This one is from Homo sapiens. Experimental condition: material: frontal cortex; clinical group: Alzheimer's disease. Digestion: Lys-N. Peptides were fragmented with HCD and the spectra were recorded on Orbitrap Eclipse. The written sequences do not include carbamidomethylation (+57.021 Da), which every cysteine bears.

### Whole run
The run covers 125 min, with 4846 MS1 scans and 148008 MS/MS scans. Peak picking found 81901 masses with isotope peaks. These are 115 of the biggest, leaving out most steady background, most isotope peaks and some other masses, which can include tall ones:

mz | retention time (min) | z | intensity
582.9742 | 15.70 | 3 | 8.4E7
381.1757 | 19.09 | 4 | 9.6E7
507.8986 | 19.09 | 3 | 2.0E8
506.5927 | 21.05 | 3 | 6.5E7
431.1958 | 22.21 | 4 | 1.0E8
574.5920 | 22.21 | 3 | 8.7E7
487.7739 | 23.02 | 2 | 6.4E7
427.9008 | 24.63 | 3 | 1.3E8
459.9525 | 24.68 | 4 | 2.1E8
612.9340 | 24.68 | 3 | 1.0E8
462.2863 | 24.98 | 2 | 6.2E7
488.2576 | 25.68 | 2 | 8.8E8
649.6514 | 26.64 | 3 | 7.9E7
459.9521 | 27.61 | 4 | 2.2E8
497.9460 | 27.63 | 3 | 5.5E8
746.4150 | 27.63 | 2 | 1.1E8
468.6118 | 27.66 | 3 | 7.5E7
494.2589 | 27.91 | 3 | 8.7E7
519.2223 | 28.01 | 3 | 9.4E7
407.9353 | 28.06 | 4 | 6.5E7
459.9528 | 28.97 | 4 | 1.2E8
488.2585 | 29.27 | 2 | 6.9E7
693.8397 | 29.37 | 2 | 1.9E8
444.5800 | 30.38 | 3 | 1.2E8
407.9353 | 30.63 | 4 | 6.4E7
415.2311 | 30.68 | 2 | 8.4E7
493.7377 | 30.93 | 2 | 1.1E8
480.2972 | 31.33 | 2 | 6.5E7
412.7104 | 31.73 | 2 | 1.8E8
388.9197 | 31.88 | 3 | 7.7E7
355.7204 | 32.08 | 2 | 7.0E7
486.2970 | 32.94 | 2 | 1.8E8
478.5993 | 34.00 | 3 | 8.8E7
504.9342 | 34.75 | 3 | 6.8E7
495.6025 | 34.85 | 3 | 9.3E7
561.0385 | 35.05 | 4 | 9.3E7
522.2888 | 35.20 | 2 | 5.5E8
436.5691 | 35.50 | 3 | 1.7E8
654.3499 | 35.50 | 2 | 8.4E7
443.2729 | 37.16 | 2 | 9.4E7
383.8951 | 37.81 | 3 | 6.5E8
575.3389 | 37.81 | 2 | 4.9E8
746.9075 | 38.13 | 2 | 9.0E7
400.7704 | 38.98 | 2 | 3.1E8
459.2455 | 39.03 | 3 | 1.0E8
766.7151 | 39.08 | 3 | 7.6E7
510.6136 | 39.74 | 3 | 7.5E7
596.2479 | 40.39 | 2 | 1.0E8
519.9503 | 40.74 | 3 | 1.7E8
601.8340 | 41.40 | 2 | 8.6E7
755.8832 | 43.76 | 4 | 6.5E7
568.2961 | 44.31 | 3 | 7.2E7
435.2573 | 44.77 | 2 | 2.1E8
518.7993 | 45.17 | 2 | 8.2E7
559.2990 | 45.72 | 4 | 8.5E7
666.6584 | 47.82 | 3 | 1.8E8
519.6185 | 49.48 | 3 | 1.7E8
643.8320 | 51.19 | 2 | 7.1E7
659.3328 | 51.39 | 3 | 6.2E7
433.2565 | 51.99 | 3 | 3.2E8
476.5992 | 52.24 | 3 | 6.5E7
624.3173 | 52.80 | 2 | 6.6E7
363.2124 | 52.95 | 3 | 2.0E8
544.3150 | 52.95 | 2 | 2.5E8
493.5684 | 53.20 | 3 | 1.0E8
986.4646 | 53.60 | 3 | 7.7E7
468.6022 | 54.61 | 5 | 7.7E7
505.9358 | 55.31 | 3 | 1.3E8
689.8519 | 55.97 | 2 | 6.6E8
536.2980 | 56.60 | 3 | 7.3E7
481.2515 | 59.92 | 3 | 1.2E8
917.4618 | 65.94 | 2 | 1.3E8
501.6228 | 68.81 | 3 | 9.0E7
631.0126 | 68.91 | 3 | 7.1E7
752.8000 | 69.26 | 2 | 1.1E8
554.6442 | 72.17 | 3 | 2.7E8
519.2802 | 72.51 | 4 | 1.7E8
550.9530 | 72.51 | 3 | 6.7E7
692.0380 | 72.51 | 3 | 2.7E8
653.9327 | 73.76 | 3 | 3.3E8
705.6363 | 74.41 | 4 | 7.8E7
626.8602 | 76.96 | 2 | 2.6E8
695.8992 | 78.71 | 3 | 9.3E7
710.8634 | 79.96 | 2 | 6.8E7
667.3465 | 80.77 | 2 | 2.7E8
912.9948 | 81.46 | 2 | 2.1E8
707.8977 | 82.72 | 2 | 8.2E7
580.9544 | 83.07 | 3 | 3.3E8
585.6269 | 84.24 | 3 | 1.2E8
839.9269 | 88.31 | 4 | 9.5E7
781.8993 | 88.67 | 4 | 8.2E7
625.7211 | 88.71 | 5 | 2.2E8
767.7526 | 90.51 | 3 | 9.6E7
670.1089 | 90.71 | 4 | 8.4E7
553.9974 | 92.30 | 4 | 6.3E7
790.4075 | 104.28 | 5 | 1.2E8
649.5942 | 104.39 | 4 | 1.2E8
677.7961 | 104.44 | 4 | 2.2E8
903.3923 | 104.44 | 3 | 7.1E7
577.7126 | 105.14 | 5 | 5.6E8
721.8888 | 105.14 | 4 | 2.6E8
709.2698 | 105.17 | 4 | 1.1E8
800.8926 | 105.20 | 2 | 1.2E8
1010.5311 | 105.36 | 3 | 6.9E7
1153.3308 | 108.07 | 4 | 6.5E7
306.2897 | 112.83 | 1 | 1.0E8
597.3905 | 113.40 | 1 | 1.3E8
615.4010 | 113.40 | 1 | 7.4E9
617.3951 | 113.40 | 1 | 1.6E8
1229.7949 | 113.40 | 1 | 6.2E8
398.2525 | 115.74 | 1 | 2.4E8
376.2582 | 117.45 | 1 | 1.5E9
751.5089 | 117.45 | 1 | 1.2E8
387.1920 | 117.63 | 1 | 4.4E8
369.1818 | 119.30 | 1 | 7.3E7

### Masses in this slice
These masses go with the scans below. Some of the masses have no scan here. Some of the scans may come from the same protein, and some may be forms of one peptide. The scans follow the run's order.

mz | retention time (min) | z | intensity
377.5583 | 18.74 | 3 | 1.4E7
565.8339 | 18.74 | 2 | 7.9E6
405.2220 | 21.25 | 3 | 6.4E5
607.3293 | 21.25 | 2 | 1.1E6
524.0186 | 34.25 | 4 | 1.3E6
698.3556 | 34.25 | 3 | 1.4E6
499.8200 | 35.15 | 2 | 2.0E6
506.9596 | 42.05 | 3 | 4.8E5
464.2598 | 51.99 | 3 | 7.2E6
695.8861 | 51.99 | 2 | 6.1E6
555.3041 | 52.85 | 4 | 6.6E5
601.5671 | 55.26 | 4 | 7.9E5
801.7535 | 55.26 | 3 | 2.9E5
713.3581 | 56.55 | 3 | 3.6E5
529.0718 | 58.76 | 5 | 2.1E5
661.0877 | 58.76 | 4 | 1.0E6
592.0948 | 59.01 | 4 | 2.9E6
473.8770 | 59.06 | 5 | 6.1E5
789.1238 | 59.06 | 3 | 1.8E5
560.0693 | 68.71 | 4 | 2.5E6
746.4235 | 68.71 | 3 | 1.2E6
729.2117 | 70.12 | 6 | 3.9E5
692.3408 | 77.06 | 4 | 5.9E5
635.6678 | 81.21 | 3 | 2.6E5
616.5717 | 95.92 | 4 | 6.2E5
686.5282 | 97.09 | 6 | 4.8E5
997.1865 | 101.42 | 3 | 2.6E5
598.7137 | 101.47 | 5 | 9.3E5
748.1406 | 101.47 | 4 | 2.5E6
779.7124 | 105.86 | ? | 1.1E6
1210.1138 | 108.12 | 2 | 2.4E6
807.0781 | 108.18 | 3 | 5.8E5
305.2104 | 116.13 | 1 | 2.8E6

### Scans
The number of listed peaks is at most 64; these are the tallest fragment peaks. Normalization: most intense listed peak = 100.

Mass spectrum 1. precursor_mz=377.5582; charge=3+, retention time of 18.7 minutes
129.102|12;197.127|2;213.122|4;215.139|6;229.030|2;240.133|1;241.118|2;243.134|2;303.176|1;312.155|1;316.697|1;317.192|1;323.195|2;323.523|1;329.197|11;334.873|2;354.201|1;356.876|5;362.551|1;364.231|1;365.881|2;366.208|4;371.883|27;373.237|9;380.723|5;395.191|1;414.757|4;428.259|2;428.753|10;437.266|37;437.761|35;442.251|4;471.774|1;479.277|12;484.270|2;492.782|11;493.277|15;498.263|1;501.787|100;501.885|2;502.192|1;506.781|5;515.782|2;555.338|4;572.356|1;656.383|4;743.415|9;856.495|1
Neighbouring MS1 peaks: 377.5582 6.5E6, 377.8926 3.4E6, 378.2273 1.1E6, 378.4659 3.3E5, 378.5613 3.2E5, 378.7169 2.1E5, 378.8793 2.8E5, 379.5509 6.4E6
Best hit: KELSTLRRQ - 99%
Source protein: Spectrin alpha chain, non-erythrocytic 1 (SPTAN1, Q13813)
Assigned peaks: y2 = 303.18, y4 = 572.36, y6 2+ = 380.72, y7 2+ = 437.27, y8 2+ = 501.79, y3-NH3 = 442.25, y4-NH3 = 555.34, y5-NH3 = 656.38, y6-NH3 = 743.42, y7-NH3 = 856.50, y7-H2O 2+ = 428.26, y7-NH3 2+ = 428.75, y8-H2O 2+ = 492.78, y8-NH3 2+ = 493.28, b2-H2O = 240.13, b2-NH3 = 241.12, b3-NH3 = 354.20, precursor-NH3 3+ = 371.88, internal TL-H2O = 197.13, internal TL = 215.14, internal EL = 243.13

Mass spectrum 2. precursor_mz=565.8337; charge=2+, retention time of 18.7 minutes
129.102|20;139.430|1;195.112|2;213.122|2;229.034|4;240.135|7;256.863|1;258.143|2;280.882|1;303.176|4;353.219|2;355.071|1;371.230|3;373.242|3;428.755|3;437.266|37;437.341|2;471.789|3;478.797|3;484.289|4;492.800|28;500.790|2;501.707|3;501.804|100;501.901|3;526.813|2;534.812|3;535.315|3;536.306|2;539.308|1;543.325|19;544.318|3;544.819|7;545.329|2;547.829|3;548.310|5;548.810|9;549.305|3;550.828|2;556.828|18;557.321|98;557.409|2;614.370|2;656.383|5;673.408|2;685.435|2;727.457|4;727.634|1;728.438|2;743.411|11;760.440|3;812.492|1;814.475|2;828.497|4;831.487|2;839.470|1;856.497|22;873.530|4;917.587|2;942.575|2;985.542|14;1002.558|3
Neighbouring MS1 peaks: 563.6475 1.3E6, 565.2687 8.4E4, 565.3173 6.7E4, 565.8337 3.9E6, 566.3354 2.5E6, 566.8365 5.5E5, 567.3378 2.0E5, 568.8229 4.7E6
Best hit: KELSTLRRQ - 99%
Source protein: Spectrin alpha chain, non-erythrocytic 1 (SPTAN1, Q13813)
Assigned peaks: y2 = 303.18, y5 = 673.41, y6 = 760.44, y7 = 873.53, y7 2+ = 437.27, y8 = 1002.56, b2 = 258.14, b3 = 371.23, b7 = 828.50, b8 2+ = 492.80, y5-NH3 = 656.38, y6-NH3 = 743.41, y7-NH3 = 856.50, y7-NH3 2+ = 428.76, y8-NH3 = 985.54, b2-H2O = 240.14, b3-H2O = 353.22, b8-NH3 2+ = 484.29, precursor-H2O 2+ = 556.83, precursor-NH3 2+ = 557.32

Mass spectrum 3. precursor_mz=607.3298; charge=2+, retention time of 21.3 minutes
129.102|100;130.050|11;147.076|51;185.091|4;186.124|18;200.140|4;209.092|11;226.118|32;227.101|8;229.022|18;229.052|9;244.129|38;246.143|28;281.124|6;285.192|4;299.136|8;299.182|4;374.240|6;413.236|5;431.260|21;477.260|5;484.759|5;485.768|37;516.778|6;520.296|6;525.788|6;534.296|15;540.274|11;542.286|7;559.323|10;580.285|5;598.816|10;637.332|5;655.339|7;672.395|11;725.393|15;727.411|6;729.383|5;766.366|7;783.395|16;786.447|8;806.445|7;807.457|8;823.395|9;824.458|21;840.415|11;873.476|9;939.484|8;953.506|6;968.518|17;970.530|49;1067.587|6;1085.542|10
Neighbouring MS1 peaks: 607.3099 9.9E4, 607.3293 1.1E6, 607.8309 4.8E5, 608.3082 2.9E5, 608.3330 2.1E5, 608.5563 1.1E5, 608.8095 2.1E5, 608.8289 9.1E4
Best hit: KDPSNLQGKVQ - 99%
Source protein: Spectrin alpha chain, non-erythrocytic 1 (SPTAN1, Q13813)
Assigned peaks: y1 = 147.08, y2 = 246.14, y3 = 374.24, y4 = 431.26, y5 = 559.32, y6 = 672.40, y7 = 786.45, y8 = 873.48, y9 = 970.53, y9 2+ = 485.77, y10 = 1085.54, b2 = 244.13, b6 = 655.34, b7 = 783.40, b8 = 840.42, b9 = 968.52, b9 2+ = 484.76, b10 = 1067.59, b10 2+ = 534.30, y1-NH3 = 130.05, y5-NH3 = 542.29, y9-NH3 = 953.51, y9-NH3 2+ = 477.26, b2-H2O = 226.12, b2-NH3 = 227.10, b6-H2O = 637.33, b7-NH3 = 766.37, b8-NH3 = 823.40, b10-NH3 2+ = 525.79, precursor-NH3 2+ = 598.82, internal PS = 185.09, internal GK = 186.12, internal PSN-H2O = 281.12, internal GKV = 285.19, internal PSN = 299.14, internal PSNLQ = 540.27

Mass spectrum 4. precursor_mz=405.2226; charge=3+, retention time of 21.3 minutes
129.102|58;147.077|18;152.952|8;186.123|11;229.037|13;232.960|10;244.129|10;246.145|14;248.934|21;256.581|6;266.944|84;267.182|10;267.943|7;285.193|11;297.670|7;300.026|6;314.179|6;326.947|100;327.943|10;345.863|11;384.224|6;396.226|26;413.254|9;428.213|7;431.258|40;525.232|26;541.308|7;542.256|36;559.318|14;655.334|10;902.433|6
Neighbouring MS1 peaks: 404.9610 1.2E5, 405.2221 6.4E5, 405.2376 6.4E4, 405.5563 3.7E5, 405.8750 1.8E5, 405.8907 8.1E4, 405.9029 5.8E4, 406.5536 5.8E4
Same neutral mass as scan 3, at another charge and at about the same time. The peaks in common include scan 3's b2, b6, y1, y2, y4 and y5.
Best hit: KDPSNLQGKVQ - 99%
Source protein: Spectrin alpha chain, non-erythrocytic 1 (SPTAN1, Q13813)
Assigned peaks: y1 = 147.08, y2 = 246.15, y4 = 431.26, y5 = 559.32, b2 = 244.13, b4 = 428.21, b5 = 542.26, b6 = 655.33, b5-NH3 = 525.23, internal GKV = 285.19

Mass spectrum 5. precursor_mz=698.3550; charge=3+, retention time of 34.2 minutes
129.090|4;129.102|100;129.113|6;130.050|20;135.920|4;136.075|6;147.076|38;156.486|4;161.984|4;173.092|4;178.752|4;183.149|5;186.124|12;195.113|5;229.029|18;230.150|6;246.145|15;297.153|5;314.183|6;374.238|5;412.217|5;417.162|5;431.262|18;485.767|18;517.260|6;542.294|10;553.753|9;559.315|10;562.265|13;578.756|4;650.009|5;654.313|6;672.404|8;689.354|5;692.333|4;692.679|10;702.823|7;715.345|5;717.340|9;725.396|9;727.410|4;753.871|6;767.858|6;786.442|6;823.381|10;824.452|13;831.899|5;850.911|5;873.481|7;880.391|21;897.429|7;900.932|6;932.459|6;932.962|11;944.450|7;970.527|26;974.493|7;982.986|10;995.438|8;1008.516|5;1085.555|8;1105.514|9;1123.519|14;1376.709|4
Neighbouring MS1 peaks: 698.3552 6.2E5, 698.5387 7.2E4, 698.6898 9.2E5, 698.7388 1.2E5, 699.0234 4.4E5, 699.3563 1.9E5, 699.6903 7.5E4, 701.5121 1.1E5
Relative to scan 4, this peptide measures about 879.40 Da heavier. Shared peaks include that scan's y1, y2, y4 and y5. Shifted by that mass: scan 4's b2 to 1123.52 (b10 here).
Best hit: KTATDEAYKDPSNLQGKVQ - 99%
Source protein: Spectrin alpha chain, non-erythrocytic 1 (SPTAN1, Q13813)
Assigned peaks: y1 = 147.08, y2 = 246.15, y3 = 374.24, y4 = 431.26, y5 = 559.32, y6 = 672.40, y7 = 786.44, y8 = 873.48, y9 = 970.53, y9 2+ = 485.77, y10 = 1085.56, y12 = 1376.71, y17 2+ = 932.46, y18 2+ = 982.99, b2 = 230.15, b5 = 517.26, b7 = 717.34, b8 = 880.39, b10 = 1123.52, b10 2+ = 562.27, b12 2+ = 654.31, b14 2+ = 767.86, b15 2+ = 831.90, y1-NH3 = 130.05, y5-NH3 = 542.29, b10-H2O = 1105.51, b10-NH3 2+ = 553.75, b13-NH3 2+ = 702.82, b15-NH3 2+ = 823.38, precursor-NH3 3+ = 692.68, internal TA = 173.09, internal GK = 186.12, internal QGK = 314.18, internal PSNL = 412.22, internal ATDE = 417.16, imm. Y = 136.08, y17 2+ iso1 = 932.96

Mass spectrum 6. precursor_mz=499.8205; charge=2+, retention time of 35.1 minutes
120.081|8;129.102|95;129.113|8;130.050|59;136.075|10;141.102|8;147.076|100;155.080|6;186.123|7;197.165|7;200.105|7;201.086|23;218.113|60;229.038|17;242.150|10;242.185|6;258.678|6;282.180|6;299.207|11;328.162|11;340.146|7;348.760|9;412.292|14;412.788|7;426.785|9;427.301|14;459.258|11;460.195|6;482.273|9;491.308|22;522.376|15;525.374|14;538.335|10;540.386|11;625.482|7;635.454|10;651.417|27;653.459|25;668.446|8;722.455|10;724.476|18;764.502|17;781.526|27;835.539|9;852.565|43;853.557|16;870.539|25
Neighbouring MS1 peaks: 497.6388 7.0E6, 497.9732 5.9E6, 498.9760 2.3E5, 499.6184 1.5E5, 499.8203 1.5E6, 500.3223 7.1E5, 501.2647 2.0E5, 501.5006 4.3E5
Best hit: KGIKLLQAQ - 99%
Source protein: Spectrin alpha chain, non-erythrocytic 1 (SPTAN1, Q13813)
Assigned peaks: y1 = 147.08, y2 = 218.11, y4 = 459.26, y8 = 870.54, b2 = 186.12, b3 = 299.21, b4 = 427.30, b5 = 540.39, b7 = 781.53, b8 = 852.57, b8 2+ = 426.79, y1-NH3 = 130.05, y2-NH3 = 201.09, y3-H2O = 328.16, b3-NH3 = 282.18, b5-H2O = 522.38, b6-H2O = 635.45, b7-NH3 = 764.50, b8-NH3 = 835.54, precursor-NH3 2+ = 491.31, internal LQ = 242.15, internal IK = 242.19, internal GIKL = 412.29

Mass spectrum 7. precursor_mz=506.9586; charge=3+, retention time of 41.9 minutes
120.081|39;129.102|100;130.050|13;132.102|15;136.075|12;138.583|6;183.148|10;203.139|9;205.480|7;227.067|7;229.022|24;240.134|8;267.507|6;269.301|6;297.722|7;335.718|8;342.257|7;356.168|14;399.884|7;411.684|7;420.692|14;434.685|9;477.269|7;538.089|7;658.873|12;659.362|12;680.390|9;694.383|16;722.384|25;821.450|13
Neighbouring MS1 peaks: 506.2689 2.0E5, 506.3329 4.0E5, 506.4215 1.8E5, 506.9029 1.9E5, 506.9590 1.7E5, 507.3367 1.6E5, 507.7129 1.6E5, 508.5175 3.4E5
Best hit: KKQEALVARYEAL - 90%
Source protein: Spectrin alpha chain, non-erythrocytic 1 (SPTAN1, Q13813)
Assigned peaks: y1 = 132.10, y2 = 203.14, y6 = 722.38, y7 = 821.45, b2 2+ = 129.10, b11 2+ = 658.87, b12 2+ = 694.38, imm. Y = 136.08

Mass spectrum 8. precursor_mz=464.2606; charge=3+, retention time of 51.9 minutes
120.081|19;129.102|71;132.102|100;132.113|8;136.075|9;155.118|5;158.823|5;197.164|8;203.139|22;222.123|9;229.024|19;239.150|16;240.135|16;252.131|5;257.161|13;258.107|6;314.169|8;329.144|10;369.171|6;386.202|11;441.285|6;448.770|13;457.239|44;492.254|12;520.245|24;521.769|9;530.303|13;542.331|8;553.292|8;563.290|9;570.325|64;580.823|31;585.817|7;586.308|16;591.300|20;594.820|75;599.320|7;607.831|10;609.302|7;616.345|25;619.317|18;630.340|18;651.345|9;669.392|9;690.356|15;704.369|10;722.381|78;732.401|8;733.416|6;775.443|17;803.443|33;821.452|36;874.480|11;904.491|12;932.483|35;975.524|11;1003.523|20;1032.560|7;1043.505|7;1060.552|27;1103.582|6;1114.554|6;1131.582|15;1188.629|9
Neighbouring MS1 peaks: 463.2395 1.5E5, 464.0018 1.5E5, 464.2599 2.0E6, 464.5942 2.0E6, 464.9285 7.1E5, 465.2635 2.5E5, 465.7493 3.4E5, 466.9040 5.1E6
Compared with scan 7, this peptide measures about 128.09 Da lighter. Recurring here: scan 7's y1, y2, y6 and y7. Shifted by that mass, divided by the ion's charge: that scan's b11 2+ to 594.82 (b10 2+ here), b12 2+ to 630.34 (b11 2+ here).
Best hit: KQEALVARYEAL - 99%
Source protein: Spectrin alpha chain, non-erythrocytic 1 (SPTAN1, Q13813)
Assigned peaks: y1 = 132.10, y2 = 203.14, y5 = 651.35, y6 = 722.38, y7 = 821.45, b2 = 257.16, b3 = 386.20, b4 = 457.24, b5 = 570.33, b6 = 669.39, b8 2+ = 448.77, b9 2+ = 530.30, b10 = 1188.63, b10 2+ = 594.82, b11 2+ = 630.34, y3-H2O = 314.17, y6-H2O = 704.37, y7-H2O = 803.44, b2-H2O = 239.15, b2-NH3 = 240.14, b2-H2O 2+ = 120.08, b5-NH3 = 553.29, b10-H2O 2+ = 585.82, b10-NH3 2+ = 586.31, a5 = 542.33, internal QE = 258.11, internal QEA = 329.14, imm. Y = 136.08

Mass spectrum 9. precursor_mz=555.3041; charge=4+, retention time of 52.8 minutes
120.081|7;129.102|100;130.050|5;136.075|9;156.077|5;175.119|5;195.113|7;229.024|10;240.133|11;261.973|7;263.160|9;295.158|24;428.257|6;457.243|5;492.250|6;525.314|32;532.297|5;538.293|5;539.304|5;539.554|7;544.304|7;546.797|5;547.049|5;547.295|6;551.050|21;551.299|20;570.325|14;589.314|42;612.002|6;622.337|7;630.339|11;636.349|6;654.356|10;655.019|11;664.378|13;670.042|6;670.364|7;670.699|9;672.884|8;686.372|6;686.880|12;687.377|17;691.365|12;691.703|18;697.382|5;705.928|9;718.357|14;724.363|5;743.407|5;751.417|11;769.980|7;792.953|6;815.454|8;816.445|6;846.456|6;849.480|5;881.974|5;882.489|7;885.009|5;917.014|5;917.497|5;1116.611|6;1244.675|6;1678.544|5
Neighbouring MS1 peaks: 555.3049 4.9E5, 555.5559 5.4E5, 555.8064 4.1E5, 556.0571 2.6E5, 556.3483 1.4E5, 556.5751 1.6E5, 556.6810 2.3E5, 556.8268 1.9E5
Relative to scan 8, the neutral mass is about 827.43 Da heavier. Shared peaks include that scan's b4, b5 and b11 2+.
Best hit: KQEALVARYEALKEPM[Oxidation]VAR - 99%
Source protein: Spectrin alpha chain, non-erythrocytic 1 (SPTAN1, Q13813)
Assigned peaks: y1 = 175.12, y5 = 589.31, y5 2+ = 295.16, y6 = 718.36, y7 = 846.46, y16 2+ = 917.01, y18 3+ = 697.38, b4 = 457.24, b5 = 570.33, b11 2+ = 630.34, b12 2+ = 686.88, b14 2+ = 815.45, y5-CH4SO = 525.31, y5-CH4SO 2+ = 263.16, y6-CH4SO = 654.36, y14-NH3 2+ = 816.45, y16-CH4SO 2+ = 885.01, b2-NH3 = 240.13, b2-H2O 2+ = 120.08, precursor-CH4SO 4+ = 539.30, precursor-NH3 4+ = 551.05, imm. Y = 136.08, precursor-CH4SO 4+ iso1 = 539.55, precursor-NH3 4+ iso1 = 551.30, b12 2+ iso1 = 687.38

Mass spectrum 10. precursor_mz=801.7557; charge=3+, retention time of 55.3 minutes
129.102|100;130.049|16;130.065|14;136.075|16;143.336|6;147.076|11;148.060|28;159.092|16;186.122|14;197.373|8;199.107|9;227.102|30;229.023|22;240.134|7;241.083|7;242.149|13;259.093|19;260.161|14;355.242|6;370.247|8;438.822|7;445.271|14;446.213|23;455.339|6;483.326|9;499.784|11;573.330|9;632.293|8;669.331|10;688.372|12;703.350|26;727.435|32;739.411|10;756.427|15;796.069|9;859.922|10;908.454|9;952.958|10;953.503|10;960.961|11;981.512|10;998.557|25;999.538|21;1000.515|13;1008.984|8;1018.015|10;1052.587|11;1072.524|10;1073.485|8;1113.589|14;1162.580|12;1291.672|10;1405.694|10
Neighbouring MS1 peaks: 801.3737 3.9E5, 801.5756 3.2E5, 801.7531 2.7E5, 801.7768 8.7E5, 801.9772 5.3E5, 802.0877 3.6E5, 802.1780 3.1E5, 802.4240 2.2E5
Best hit: KLQIASDENYKDPTNLQGKLQ - 99%
Source protein: Spectrin alpha chain, non-erythrocytic 1 (SPTAN1, Q13813)
Assigned peaks: y1 = 147.08, y2 = 260.16, y4 = 445.27, y5 = 573.33, y9 = 998.56, y9 2+ = 499.78, y10 = 1113.59, y17 2+ = 960.96, b3 = 370.25, b4 = 483.33, b7 = 756.43, b10 = 1162.58, b12 = 1405.69, b12 2+ = 703.35, y1-NH3 = 130.05, y2-H2O = 242.15, y18-NH3 2+ = 1008.98, y19-H2O 2+ = 1072.52, b7-NH3 = 739.41, b9-H2O = 981.51, precursor-NH3 3+ = 796.07, imm. Y = 136.08

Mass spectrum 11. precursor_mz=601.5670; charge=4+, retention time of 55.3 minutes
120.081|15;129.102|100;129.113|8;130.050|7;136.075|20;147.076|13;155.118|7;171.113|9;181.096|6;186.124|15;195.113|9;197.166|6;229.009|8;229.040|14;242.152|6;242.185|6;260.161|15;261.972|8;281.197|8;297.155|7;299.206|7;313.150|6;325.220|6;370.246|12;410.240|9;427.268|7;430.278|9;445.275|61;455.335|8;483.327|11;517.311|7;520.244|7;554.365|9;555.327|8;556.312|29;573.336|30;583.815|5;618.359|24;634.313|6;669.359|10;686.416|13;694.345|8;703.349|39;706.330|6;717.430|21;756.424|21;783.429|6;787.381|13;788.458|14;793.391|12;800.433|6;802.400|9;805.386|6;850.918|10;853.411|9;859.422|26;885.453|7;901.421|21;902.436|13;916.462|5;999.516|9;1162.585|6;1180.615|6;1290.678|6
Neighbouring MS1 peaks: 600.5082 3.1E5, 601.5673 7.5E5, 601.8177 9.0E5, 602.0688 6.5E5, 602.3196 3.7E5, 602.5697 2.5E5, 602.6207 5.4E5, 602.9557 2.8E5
Same neutral mass as scan 10, in a different charge state and at about the same time. Shared peaks include scan 10's b4, b7, b10, b12 2+, y1, y2, y4 and y5.
Best hit: KLQIASDENYKDPTNLQGKLQ - 99%
Source protein: Spectrin alpha chain, non-erythrocytic 1 (SPTAN1, Q13813)
Assigned peaks: y1 = 147.08, y2 = 260.16, y4 = 445.28, y5 = 573.34, y6 = 686.42, b2 = 242.19, b3 = 370.25, b4 = 483.33, b5 = 554.37, b7 = 756.42, b8 = 885.45, b9 = 999.52, b10 = 1162.59, b11 = 1290.68, b12 2+ = 703.35, b14 2+ = 802.40, b15 2+ = 859.42, y1-NH3 = 130.05, y2-H2O = 242.15, y4-H2O = 427.27, y5-NH3 = 556.31, y7-NH3 = 783.43, b12-H2O 2+ = 694.35, b14-H2O 2+ = 793.39, b15-NH3 2+ = 850.92, a4 = 455.34, internal GK = 186.12, internal GKL = 299.21, internal PTN = 313.15, imm. Y = 136.08
Further peaks fit a co-eluting peptide: KTVEEAENIAVTSGVVR (3+), giving y4 = 430.28, y5 = 517.31, y6 = 618.36, b7 = 787.38, y8 = 788.46, b8 = 901.42

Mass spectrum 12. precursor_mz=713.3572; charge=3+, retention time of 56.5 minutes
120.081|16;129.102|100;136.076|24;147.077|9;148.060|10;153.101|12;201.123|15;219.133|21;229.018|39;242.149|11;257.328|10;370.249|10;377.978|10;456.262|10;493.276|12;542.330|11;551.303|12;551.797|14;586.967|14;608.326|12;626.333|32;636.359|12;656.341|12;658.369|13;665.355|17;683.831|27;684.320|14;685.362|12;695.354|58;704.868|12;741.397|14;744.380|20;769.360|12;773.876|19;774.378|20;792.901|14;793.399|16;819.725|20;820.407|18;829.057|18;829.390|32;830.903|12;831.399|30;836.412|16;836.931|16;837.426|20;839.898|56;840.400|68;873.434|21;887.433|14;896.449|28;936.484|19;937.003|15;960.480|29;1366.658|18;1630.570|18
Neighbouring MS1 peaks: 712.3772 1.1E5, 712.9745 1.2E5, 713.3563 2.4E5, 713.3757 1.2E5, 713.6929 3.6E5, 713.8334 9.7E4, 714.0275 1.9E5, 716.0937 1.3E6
Best hit: KLQTASDESYKDPTNIQLS - 99%
Source protein: a variant or close relative of Spectrin alpha chain, non-erythrocytic 1 (SPTAN1, Q13813)
Assigned peaks: y2 = 219.13, y8 = 887.43, b3 = 370.25, b5 = 542.33, b7 = 744.38, b8 = 873.43, b9 = 960.48, b12 = 1366.66, b12 2+ = 683.83, b15 2+ = 839.90, b16 2+ = 896.45, y2-H2O = 201.12, b14-H2O 2+ = 773.88, b14-NH3 2+ = 774.38, b15-H2O 2+ = 830.90, b15-NH3 2+ = 831.40, imm. Y = 136.08, b15 2+ iso1 = 840.40

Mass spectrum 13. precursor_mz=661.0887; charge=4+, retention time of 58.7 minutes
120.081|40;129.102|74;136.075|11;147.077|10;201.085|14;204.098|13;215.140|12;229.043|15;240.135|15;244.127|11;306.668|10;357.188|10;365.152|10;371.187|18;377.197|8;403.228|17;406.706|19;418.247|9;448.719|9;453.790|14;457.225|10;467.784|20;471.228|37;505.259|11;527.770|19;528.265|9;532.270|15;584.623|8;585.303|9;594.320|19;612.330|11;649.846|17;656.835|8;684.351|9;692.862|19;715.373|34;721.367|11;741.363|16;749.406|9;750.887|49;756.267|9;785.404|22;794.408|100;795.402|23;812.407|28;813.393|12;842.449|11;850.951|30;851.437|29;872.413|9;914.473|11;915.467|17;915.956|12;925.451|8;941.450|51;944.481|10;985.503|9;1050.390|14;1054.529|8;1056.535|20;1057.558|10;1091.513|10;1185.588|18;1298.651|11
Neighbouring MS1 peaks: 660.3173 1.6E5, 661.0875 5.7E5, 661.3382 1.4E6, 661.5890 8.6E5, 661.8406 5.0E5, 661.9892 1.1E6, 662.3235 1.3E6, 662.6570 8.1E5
Best hit: KHQAFEAELSANQSRIDALEKAGQ - 99%
Source protein: Spectrin alpha chain, non-erythrocytic 1 (SPTAN1, Q13813)
Assigned peaks: y1 = 147.08, y2 = 204.10, y4 = 403.23, y5 = 532.27, y11 2+ = 594.32, y13 2+ = 715.37, y14 2+ = 750.89, y15 2+ = 794.41, y16 2+ = 850.95, y17 2+ = 915.47, b5 = 612.33, b5 2+ = 306.67, b6 = 741.36, b6 2+ = 371.19, b7 = 812.41, b7 2+ = 406.71, b8 = 941.45, b8 2+ = 471.23, b9 = 1054.53, b9 2+ = 527.77, y12-NH3 = 1298.65, y12-NH3 2+ = 649.85, y15-H2O 2+ = 785.40, y16-NH3 2+ = 842.45, b3-NH3 = 377.20, precursor-NH3 4+ = 656.84, internal EA = 201.09, imm. F = 120.08

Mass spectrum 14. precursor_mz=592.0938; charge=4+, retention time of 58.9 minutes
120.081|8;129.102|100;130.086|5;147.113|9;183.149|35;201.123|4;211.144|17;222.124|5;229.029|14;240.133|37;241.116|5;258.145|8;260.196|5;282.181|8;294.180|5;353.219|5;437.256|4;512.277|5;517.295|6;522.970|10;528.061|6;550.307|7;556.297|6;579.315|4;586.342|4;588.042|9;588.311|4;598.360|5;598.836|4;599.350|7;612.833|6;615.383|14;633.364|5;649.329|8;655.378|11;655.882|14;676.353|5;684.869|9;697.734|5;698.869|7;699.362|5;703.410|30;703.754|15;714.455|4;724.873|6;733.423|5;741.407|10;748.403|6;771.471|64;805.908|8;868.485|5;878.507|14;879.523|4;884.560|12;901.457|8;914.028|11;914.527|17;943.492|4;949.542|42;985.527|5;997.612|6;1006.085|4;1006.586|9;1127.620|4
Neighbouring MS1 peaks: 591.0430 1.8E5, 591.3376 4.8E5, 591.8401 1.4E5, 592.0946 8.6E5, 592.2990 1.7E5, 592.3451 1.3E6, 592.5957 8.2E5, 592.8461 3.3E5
Best hit: KEPIAASTNRGKDLIGVQNLLK - 99%
Source protein: Spectrin alpha chain, non-erythrocytic 1 (SPTAN1, Q13813)
Assigned peaks: y1 = 147.11, y2 = 260.20, y5 = 615.38, y6 = 714.46, y7 = 771.47, y8 = 884.56, y16 2+ = 878.51, y17 2+ = 914.03, y18 2+ = 949.54, y18 3+ = 633.36, y19 2+ = 1006.09, y20 3+ = 703.41, b2 = 258.15, b13 2+ = 684.87, b14 2+ = 741.41, y1-H2O = 129.10, y1-NH3 = 130.09, y5-NH3 = 598.36, b2-H2O = 240.13, b2-NH3 = 241.12, b13-NH3 2+ = 676.35, internal PI-CO = 183.15, internal PI = 211.14, internal PIA = 282.18, internal PIAA = 353.22, y17 2+ iso1 = 914.53, y19 2+ iso1 = 1006.59

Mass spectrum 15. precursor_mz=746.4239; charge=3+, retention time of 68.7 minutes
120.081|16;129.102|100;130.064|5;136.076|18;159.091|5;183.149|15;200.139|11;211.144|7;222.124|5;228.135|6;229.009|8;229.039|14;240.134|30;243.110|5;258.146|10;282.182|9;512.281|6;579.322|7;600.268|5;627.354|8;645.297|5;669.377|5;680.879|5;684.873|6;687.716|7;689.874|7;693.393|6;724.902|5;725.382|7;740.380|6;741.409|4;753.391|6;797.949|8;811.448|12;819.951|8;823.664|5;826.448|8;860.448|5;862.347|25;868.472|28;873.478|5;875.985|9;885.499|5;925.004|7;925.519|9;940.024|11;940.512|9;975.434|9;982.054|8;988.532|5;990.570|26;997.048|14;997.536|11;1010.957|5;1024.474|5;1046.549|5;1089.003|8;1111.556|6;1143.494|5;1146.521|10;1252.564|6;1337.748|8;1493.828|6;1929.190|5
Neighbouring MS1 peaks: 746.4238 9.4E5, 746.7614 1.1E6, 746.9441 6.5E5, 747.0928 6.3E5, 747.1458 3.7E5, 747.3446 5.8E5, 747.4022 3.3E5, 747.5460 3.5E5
Relative to scan 14, the neutral mass is about 128.10 Da lighter. Recurring here: scan 14's b2, b13 2+ and b14 2+. Shifted by that mass, divided by the ion's charge: that scan's y18 2+ to 885.50 (y17 2+ here).
Best hit: KEPIAASTNRGKDLIGVQNLL - 99%
Source protein: Spectrin alpha chain, non-erythrocytic 1 (SPTAN1, Q13813)
Assigned peaks: y17 2+ = 885.50, y19 2+ = 990.57, b2 = 258.15, b12 2+ = 627.35, b13 2+ = 684.87, b14 2+ = 741.41, b15 2+ = 797.95, b18 2+ = 940.02, b19 2+ = 997.05, y19-NH3 2+ = 982.05, b2-H2O = 240.13, b19-NH3 2+ = 988.53, internal PIA = 282.18

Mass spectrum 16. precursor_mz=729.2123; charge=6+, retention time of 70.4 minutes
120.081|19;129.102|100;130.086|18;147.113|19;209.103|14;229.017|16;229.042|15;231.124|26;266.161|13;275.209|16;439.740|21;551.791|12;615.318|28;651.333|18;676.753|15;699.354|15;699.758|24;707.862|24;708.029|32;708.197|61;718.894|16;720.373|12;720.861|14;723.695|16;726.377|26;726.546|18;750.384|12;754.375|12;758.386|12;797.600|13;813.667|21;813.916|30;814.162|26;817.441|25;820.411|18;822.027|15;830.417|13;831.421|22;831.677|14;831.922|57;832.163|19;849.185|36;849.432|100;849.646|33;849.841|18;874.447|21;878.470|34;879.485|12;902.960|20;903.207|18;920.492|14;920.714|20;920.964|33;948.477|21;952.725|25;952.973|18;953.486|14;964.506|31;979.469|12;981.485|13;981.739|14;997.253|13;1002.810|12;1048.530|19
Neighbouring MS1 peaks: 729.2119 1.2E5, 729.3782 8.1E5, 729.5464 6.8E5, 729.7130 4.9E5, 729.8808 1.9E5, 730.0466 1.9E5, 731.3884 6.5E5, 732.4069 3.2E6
Best hit: KHALLEADVAAHQDRIDGITIQARQFQDAGHFDAENIKK - 60%
Source protein: Spectrin alpha chain, non-erythrocytic 1 (SPTAN1, Q13813), if the peptide is right
Assigned peaks: y1 = 147.11, y2 = 275.21, y7 = 817.44, y8 = 964.51, y11 2+ = 615.32, y38 6+ = 707.86, b2 = 266.16, b8 = 878.47, b8 2+ = 439.74, b14 2+ = 750.38, y1-H2O = 129.10, y1-NH3 = 130.09, precursor-NH3 6+ = 726.38, imm. F = 120.08, y38 6+ iso1 = 708.03, y38 6+ iso2 = 708.20, precursor-NH3 6+ iso1 = 726.55

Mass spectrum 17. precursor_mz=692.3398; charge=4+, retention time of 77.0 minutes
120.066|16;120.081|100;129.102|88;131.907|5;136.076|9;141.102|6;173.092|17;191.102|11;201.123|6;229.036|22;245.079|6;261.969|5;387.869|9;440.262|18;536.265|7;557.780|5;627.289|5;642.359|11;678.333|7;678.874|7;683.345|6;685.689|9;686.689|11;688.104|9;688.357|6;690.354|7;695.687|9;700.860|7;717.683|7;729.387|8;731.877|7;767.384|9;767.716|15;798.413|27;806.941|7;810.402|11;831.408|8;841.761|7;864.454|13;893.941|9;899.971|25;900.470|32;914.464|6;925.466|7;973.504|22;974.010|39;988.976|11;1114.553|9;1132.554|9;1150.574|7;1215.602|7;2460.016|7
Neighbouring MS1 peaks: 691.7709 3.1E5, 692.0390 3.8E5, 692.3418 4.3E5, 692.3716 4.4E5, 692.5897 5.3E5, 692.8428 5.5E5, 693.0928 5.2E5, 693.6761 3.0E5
Best hit: KHEDFEKSLSAQEEKITALDEFAT - 90%
Source protein: Spectrin alpha chain, non-erythrocytic 1 (SPTAN1, Q13813)
Assigned peaks: y1 = 120.07, y2 = 191.10, b9 = 1114.55, b9 2+ = 557.78, b15 2+ = 893.94, b20 2+ = 1150.57, b20 3+ = 767.38, b21 3+ = 810.40, y2-H2O = 173.09, imm. F = 120.08, b20 3+ iso1 = 767.72

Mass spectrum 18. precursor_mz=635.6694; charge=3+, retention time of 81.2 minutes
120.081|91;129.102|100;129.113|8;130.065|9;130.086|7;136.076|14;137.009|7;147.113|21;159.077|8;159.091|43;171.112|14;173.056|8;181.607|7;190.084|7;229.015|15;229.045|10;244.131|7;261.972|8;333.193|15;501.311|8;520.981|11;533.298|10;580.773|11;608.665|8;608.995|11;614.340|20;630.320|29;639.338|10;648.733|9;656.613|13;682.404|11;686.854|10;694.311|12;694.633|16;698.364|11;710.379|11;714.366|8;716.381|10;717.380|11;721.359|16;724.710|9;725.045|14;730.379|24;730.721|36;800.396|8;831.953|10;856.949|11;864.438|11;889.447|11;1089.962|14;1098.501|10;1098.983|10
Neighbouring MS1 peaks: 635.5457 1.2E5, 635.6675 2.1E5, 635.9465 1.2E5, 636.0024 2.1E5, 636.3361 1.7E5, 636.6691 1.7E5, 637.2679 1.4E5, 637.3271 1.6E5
Best hit: KDEVAARM[Oxidation]NEVISLWK - 90%
Source protein: Spectrin alpha chain, non-erythrocytic 1 (SPTAN1, Q13813)
Assigned peaks: y1 = 147.11, y2 = 333.19, y4 = 533.30, y12 2+ = 717.38, b2 = 244.13, b10 2+ = 580.77, b12 2+ = 686.85, y1-H2O = 129.10, y1-NH3 = 130.09, b13-H2O 2+ = 721.36, precursor-CH4SO 3+ = 614.34, imm. R = 129.11, imm. W = 159.09

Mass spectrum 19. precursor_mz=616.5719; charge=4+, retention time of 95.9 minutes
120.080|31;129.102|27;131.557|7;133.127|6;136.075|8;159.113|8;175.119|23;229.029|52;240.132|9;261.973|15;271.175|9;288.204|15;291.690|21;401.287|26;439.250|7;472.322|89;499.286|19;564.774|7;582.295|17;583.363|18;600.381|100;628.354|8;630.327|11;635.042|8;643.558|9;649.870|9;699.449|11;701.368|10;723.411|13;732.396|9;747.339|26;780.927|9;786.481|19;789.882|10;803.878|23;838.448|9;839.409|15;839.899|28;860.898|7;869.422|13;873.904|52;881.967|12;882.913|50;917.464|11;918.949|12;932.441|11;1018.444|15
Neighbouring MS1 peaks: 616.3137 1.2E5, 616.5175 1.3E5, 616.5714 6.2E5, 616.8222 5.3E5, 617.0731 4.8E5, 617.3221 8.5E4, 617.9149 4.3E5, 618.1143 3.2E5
Best hit: KEQLMASDDFGRDLASVQALLR - 99%
Source protein: Spectrin alpha chain, non-erythrocytic 1 (SPTAN1, Q13813)
Assigned peaks: y1 = 175.12, y2 = 288.20, y3 = 401.29, y4 = 472.32, y5 = 600.38, y6 = 699.45, y7 = 786.48, y12 2+ = 649.87, y13 2+ = 723.41, y14 2+ = 780.93, y15 2+ = 838.45, y16 2+ = 881.97, y17 2+ = 917.46, b4 = 499.29, b5 = 630.33, b6 = 701.37, b9 = 1018.44, b13 2+ = 747.34, b14 2+ = 803.88, b15 2+ = 839.41, b16 2+ = 882.91, b17 2+ = 932.44, y2-NH3 = 271.18, y5-NH3 = 583.36, b2-H2O = 240.13, b16-H2O 2+ = 873.90, imm. F = 120.08

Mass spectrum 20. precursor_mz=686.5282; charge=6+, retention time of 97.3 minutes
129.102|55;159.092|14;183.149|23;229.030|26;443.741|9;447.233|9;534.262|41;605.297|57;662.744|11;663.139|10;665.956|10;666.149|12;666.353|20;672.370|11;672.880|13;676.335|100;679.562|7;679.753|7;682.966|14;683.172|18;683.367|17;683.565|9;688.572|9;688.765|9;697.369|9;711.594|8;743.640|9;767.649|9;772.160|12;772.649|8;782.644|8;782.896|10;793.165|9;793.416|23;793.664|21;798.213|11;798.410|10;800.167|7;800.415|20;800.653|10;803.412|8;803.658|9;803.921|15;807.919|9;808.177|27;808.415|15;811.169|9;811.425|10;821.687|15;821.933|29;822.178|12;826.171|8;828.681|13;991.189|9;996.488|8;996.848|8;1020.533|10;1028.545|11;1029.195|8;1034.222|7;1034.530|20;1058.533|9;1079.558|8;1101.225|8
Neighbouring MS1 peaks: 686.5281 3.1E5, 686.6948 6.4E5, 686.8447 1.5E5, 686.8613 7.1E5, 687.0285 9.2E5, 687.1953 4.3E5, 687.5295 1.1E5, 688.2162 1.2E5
Best hit: KLADSLRLQQLFRDVEDEETWIREKEPIAASTNRG - 60%
Source protein: Spectrin alpha chain, non-erythrocytic 1 (SPTAN1, Q13813), if the peptide is right
Assigned peaks: y4 = 447.23, y5 = 534.26, y6 = 605.30, y7 = 676.34, y9 2+ = 443.74, b24 3+ = 991.19, imm. W = 159.09

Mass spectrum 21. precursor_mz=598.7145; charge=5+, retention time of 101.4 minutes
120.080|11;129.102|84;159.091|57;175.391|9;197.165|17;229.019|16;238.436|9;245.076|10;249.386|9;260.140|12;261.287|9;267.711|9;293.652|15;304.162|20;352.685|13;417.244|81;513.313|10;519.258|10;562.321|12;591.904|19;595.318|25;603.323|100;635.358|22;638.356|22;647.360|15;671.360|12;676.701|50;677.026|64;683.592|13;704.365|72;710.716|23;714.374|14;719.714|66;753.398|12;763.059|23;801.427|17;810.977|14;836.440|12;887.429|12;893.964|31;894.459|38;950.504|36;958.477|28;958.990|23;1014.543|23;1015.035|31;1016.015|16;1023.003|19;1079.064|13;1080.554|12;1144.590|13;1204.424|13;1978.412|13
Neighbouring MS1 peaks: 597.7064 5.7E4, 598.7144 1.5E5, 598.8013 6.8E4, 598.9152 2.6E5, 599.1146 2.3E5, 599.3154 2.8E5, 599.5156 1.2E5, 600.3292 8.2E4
Best hit: KLADSLRLQQLFRDVEDEETWIRE - 90%
Source protein: Spectrin alpha chain, non-erythrocytic 1 (SPTAN1, Q13813)
Assigned peaks: y2 = 304.16, y3 = 417.24, y4 = 603.32, y5 = 704.37, y5 2+ = 352.69, b9 2+ = 513.31, b14 3+ = 562.32, b16 3+ = 638.36, b17 2+ = 1014.54, b17 3+ = 676.70, b18 2+ = 1079.06, b18 3+ = 719.71, y4-NH3 2+ = 293.65, internal ED = 245.08, imm. F = 120.08, imm. W = 159.09

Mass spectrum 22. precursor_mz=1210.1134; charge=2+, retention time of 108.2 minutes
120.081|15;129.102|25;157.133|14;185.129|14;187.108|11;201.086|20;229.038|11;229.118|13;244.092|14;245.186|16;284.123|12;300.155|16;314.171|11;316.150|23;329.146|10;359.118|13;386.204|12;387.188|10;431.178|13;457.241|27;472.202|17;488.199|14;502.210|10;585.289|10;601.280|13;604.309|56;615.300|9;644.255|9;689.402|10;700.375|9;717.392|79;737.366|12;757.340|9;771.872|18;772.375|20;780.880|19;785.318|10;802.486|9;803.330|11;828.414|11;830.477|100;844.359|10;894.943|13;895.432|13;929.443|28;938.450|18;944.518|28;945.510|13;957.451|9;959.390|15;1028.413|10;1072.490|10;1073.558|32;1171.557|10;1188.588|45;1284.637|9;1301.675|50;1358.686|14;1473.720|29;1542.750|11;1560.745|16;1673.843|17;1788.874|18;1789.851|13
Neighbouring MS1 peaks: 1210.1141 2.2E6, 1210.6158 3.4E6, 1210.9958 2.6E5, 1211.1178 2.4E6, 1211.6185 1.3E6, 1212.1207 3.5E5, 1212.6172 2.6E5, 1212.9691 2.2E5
Best hit: KQEAFLLNEDLGDSLDSVEALL - 99%
Source protein: Spectrin alpha chain, non-erythrocytic 1 (SPTAN1, Q13813)
Assigned peaks: y2 = 245.19, b3 = 386.20, b4 = 457.24, b5 = 604.31, b6 = 717.39, b7 = 830.48, b8 = 944.52, b9 = 1073.56, b10 = 1188.59, b11 = 1301.68, b12 = 1358.69, b13 = 1473.72, b13 2+ = 737.37, b14 = 1560.75, b14 2+ = 780.88, b15 = 1673.84, b16 = 1788.87, b16 2+ = 894.94, b17 2+ = 938.45, b6-NH3 = 700.38, b10-NH3 = 1171.56, b11-NH3 = 1284.64, b14-H2O = 1542.75, b14-H2O 2+ = 771.87, b14-NH3 2+ = 772.38, b15-H2O 2+ = 828.41, b17-H2O 2+ = 929.44, a6 = 689.40, a7 = 802.49, internal AL-CO = 157.13, internal AL = 185.13, internal SV = 187.11, internal EA = 201.09, internal DL = 229.12, internal NE = 244.09, internal VEA = 300.16, internal EAL = 314.17, internal DSL = 316.15, internal QEA = 329.15, internal NED = 359.12, internal SVEA = 387.19, internal DSLD = 431.18, internal LNED = 472.20, imm. F = 120.08

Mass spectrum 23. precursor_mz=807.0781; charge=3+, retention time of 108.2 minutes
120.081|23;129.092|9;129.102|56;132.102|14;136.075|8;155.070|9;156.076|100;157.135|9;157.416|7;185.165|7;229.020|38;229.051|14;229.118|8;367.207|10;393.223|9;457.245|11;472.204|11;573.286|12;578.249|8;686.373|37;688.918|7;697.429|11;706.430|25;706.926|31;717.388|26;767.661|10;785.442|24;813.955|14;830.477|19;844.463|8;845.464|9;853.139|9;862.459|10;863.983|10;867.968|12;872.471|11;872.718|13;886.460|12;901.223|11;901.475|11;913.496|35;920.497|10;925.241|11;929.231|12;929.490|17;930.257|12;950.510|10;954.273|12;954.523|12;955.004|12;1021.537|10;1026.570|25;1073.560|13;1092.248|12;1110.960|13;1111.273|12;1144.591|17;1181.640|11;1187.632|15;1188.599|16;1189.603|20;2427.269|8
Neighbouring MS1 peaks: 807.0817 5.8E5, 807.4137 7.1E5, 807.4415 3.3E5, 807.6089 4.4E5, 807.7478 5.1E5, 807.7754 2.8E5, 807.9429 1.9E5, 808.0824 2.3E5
Same neutral mass as scan 22, at another charge and at about the same time. The peaks in common include scan 22's b4, b6, b7, b9 and b10.
Best hit: KQEAFLLNEDLGDSLDSVEALL - 90%
Source protein: Spectrin alpha chain, non-erythrocytic 1 (SPTAN1, Q13813)
Assigned peaks: y1 = 132.10, b4 = 457.25, b6 = 717.39, b7 = 830.48, b9 = 1073.56, b10 = 1188.60, b21 2+ = 1144.59, b2-H2O 2+ = 120.08, b10 iso1 = 1189.60

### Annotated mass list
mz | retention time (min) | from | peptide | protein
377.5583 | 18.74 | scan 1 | KELSTLRRQ | SPTAN1
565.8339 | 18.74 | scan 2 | KELSTLRRQ | SPTAN1
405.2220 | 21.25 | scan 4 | KDPSNLQGKVQ | SPTAN1
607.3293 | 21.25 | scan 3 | KDPSNLQGKVQ | SPTAN1
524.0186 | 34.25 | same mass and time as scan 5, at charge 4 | KTATDEAYKDPSNLQGKVQ | SPTAN1
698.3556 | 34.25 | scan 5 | KTATDEAYKDPSNLQGKVQ | SPTAN1
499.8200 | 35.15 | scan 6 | KGIKLLQAQ | SPTAN1
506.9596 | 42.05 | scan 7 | KKQEALVARYEAL | SPTAN1
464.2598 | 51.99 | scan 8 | KQEALVARYEAL | SPTAN1
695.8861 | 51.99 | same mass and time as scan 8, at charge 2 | KQEALVARYEAL | SPTAN1
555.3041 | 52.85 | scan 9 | KQEALVARYEALKEPM[Oxidation]VAR | SPTAN1
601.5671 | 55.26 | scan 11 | KLQIASDENYKDPTNLQGKLQ | SPTAN1
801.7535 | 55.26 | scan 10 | KLQIASDENYKDPTNLQGKLQ | SPTAN1
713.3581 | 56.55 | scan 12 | KLQTASDESYKDPTNIQLS | a variant or close relative of SPTAN1
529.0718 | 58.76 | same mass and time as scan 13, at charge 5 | KHQAFEAELSANQSRIDALEKAGQ | SPTAN1
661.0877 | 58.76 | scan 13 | KHQAFEAELSANQSRIDALEKAGQ | SPTAN1
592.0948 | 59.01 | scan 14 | KEPIAASTNRGKDLIGVQNLLK | SPTAN1
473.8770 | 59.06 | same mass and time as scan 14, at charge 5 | KEPIAASTNRGKDLIGVQNLLK | SPTAN1
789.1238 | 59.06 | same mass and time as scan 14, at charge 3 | KEPIAASTNRGKDLIGVQNLLK | SPTAN1
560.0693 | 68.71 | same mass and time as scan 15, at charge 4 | KEPIAASTNRGKDLIGVQNLL | SPTAN1
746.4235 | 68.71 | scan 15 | KEPIAASTNRGKDLIGVQNLL | SPTAN1
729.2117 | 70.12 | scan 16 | KHALLEADVAAHQDRIDGITIQARQFQDAGHFDAENIKK (uncertain) | SPTAN1, if the peptide is right
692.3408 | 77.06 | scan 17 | KHEDFEKSLSAQEEKITALDEFAT | SPTAN1
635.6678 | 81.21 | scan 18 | KDEVAARM[Oxidation]NEVISLWK | SPTAN1
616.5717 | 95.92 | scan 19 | KEQLMASDDFGRDLASVQALLR | SPTAN1
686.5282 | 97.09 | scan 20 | KLADSLRLQQLFRDVEDEETWIREKEPIAASTNRG (uncertain) | SPTAN1, if the peptide is right
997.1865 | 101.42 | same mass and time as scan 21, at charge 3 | KLADSLRLQQLFRDVEDEETWIRE | SPTAN1
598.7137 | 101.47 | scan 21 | KLADSLRLQQLFRDVEDEETWIRE | SPTAN1
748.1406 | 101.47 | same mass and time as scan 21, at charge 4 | KLADSLRLQQLFRDVEDEETWIRE | SPTAN1
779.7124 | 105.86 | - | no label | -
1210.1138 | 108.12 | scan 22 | KQEAFLLNEDLGDSLDSVEALL | SPTAN1
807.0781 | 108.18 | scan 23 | KQEAFLLNEDLGDSLDSVEALL | SPTAN1
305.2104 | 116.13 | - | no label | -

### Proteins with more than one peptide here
- Scans 1, 2, 3, 4, 5, 6, 7, 8, 9, 10, 11, 12, 13, 14, 15, 17, 18, 19, 21, 22 and 23: 17 peptides of Spectrin alpha chain, non-erythrocytic 1 (SPTAN1, Q13813) or of its close relatives. Scans 16 and 20 may belong here too.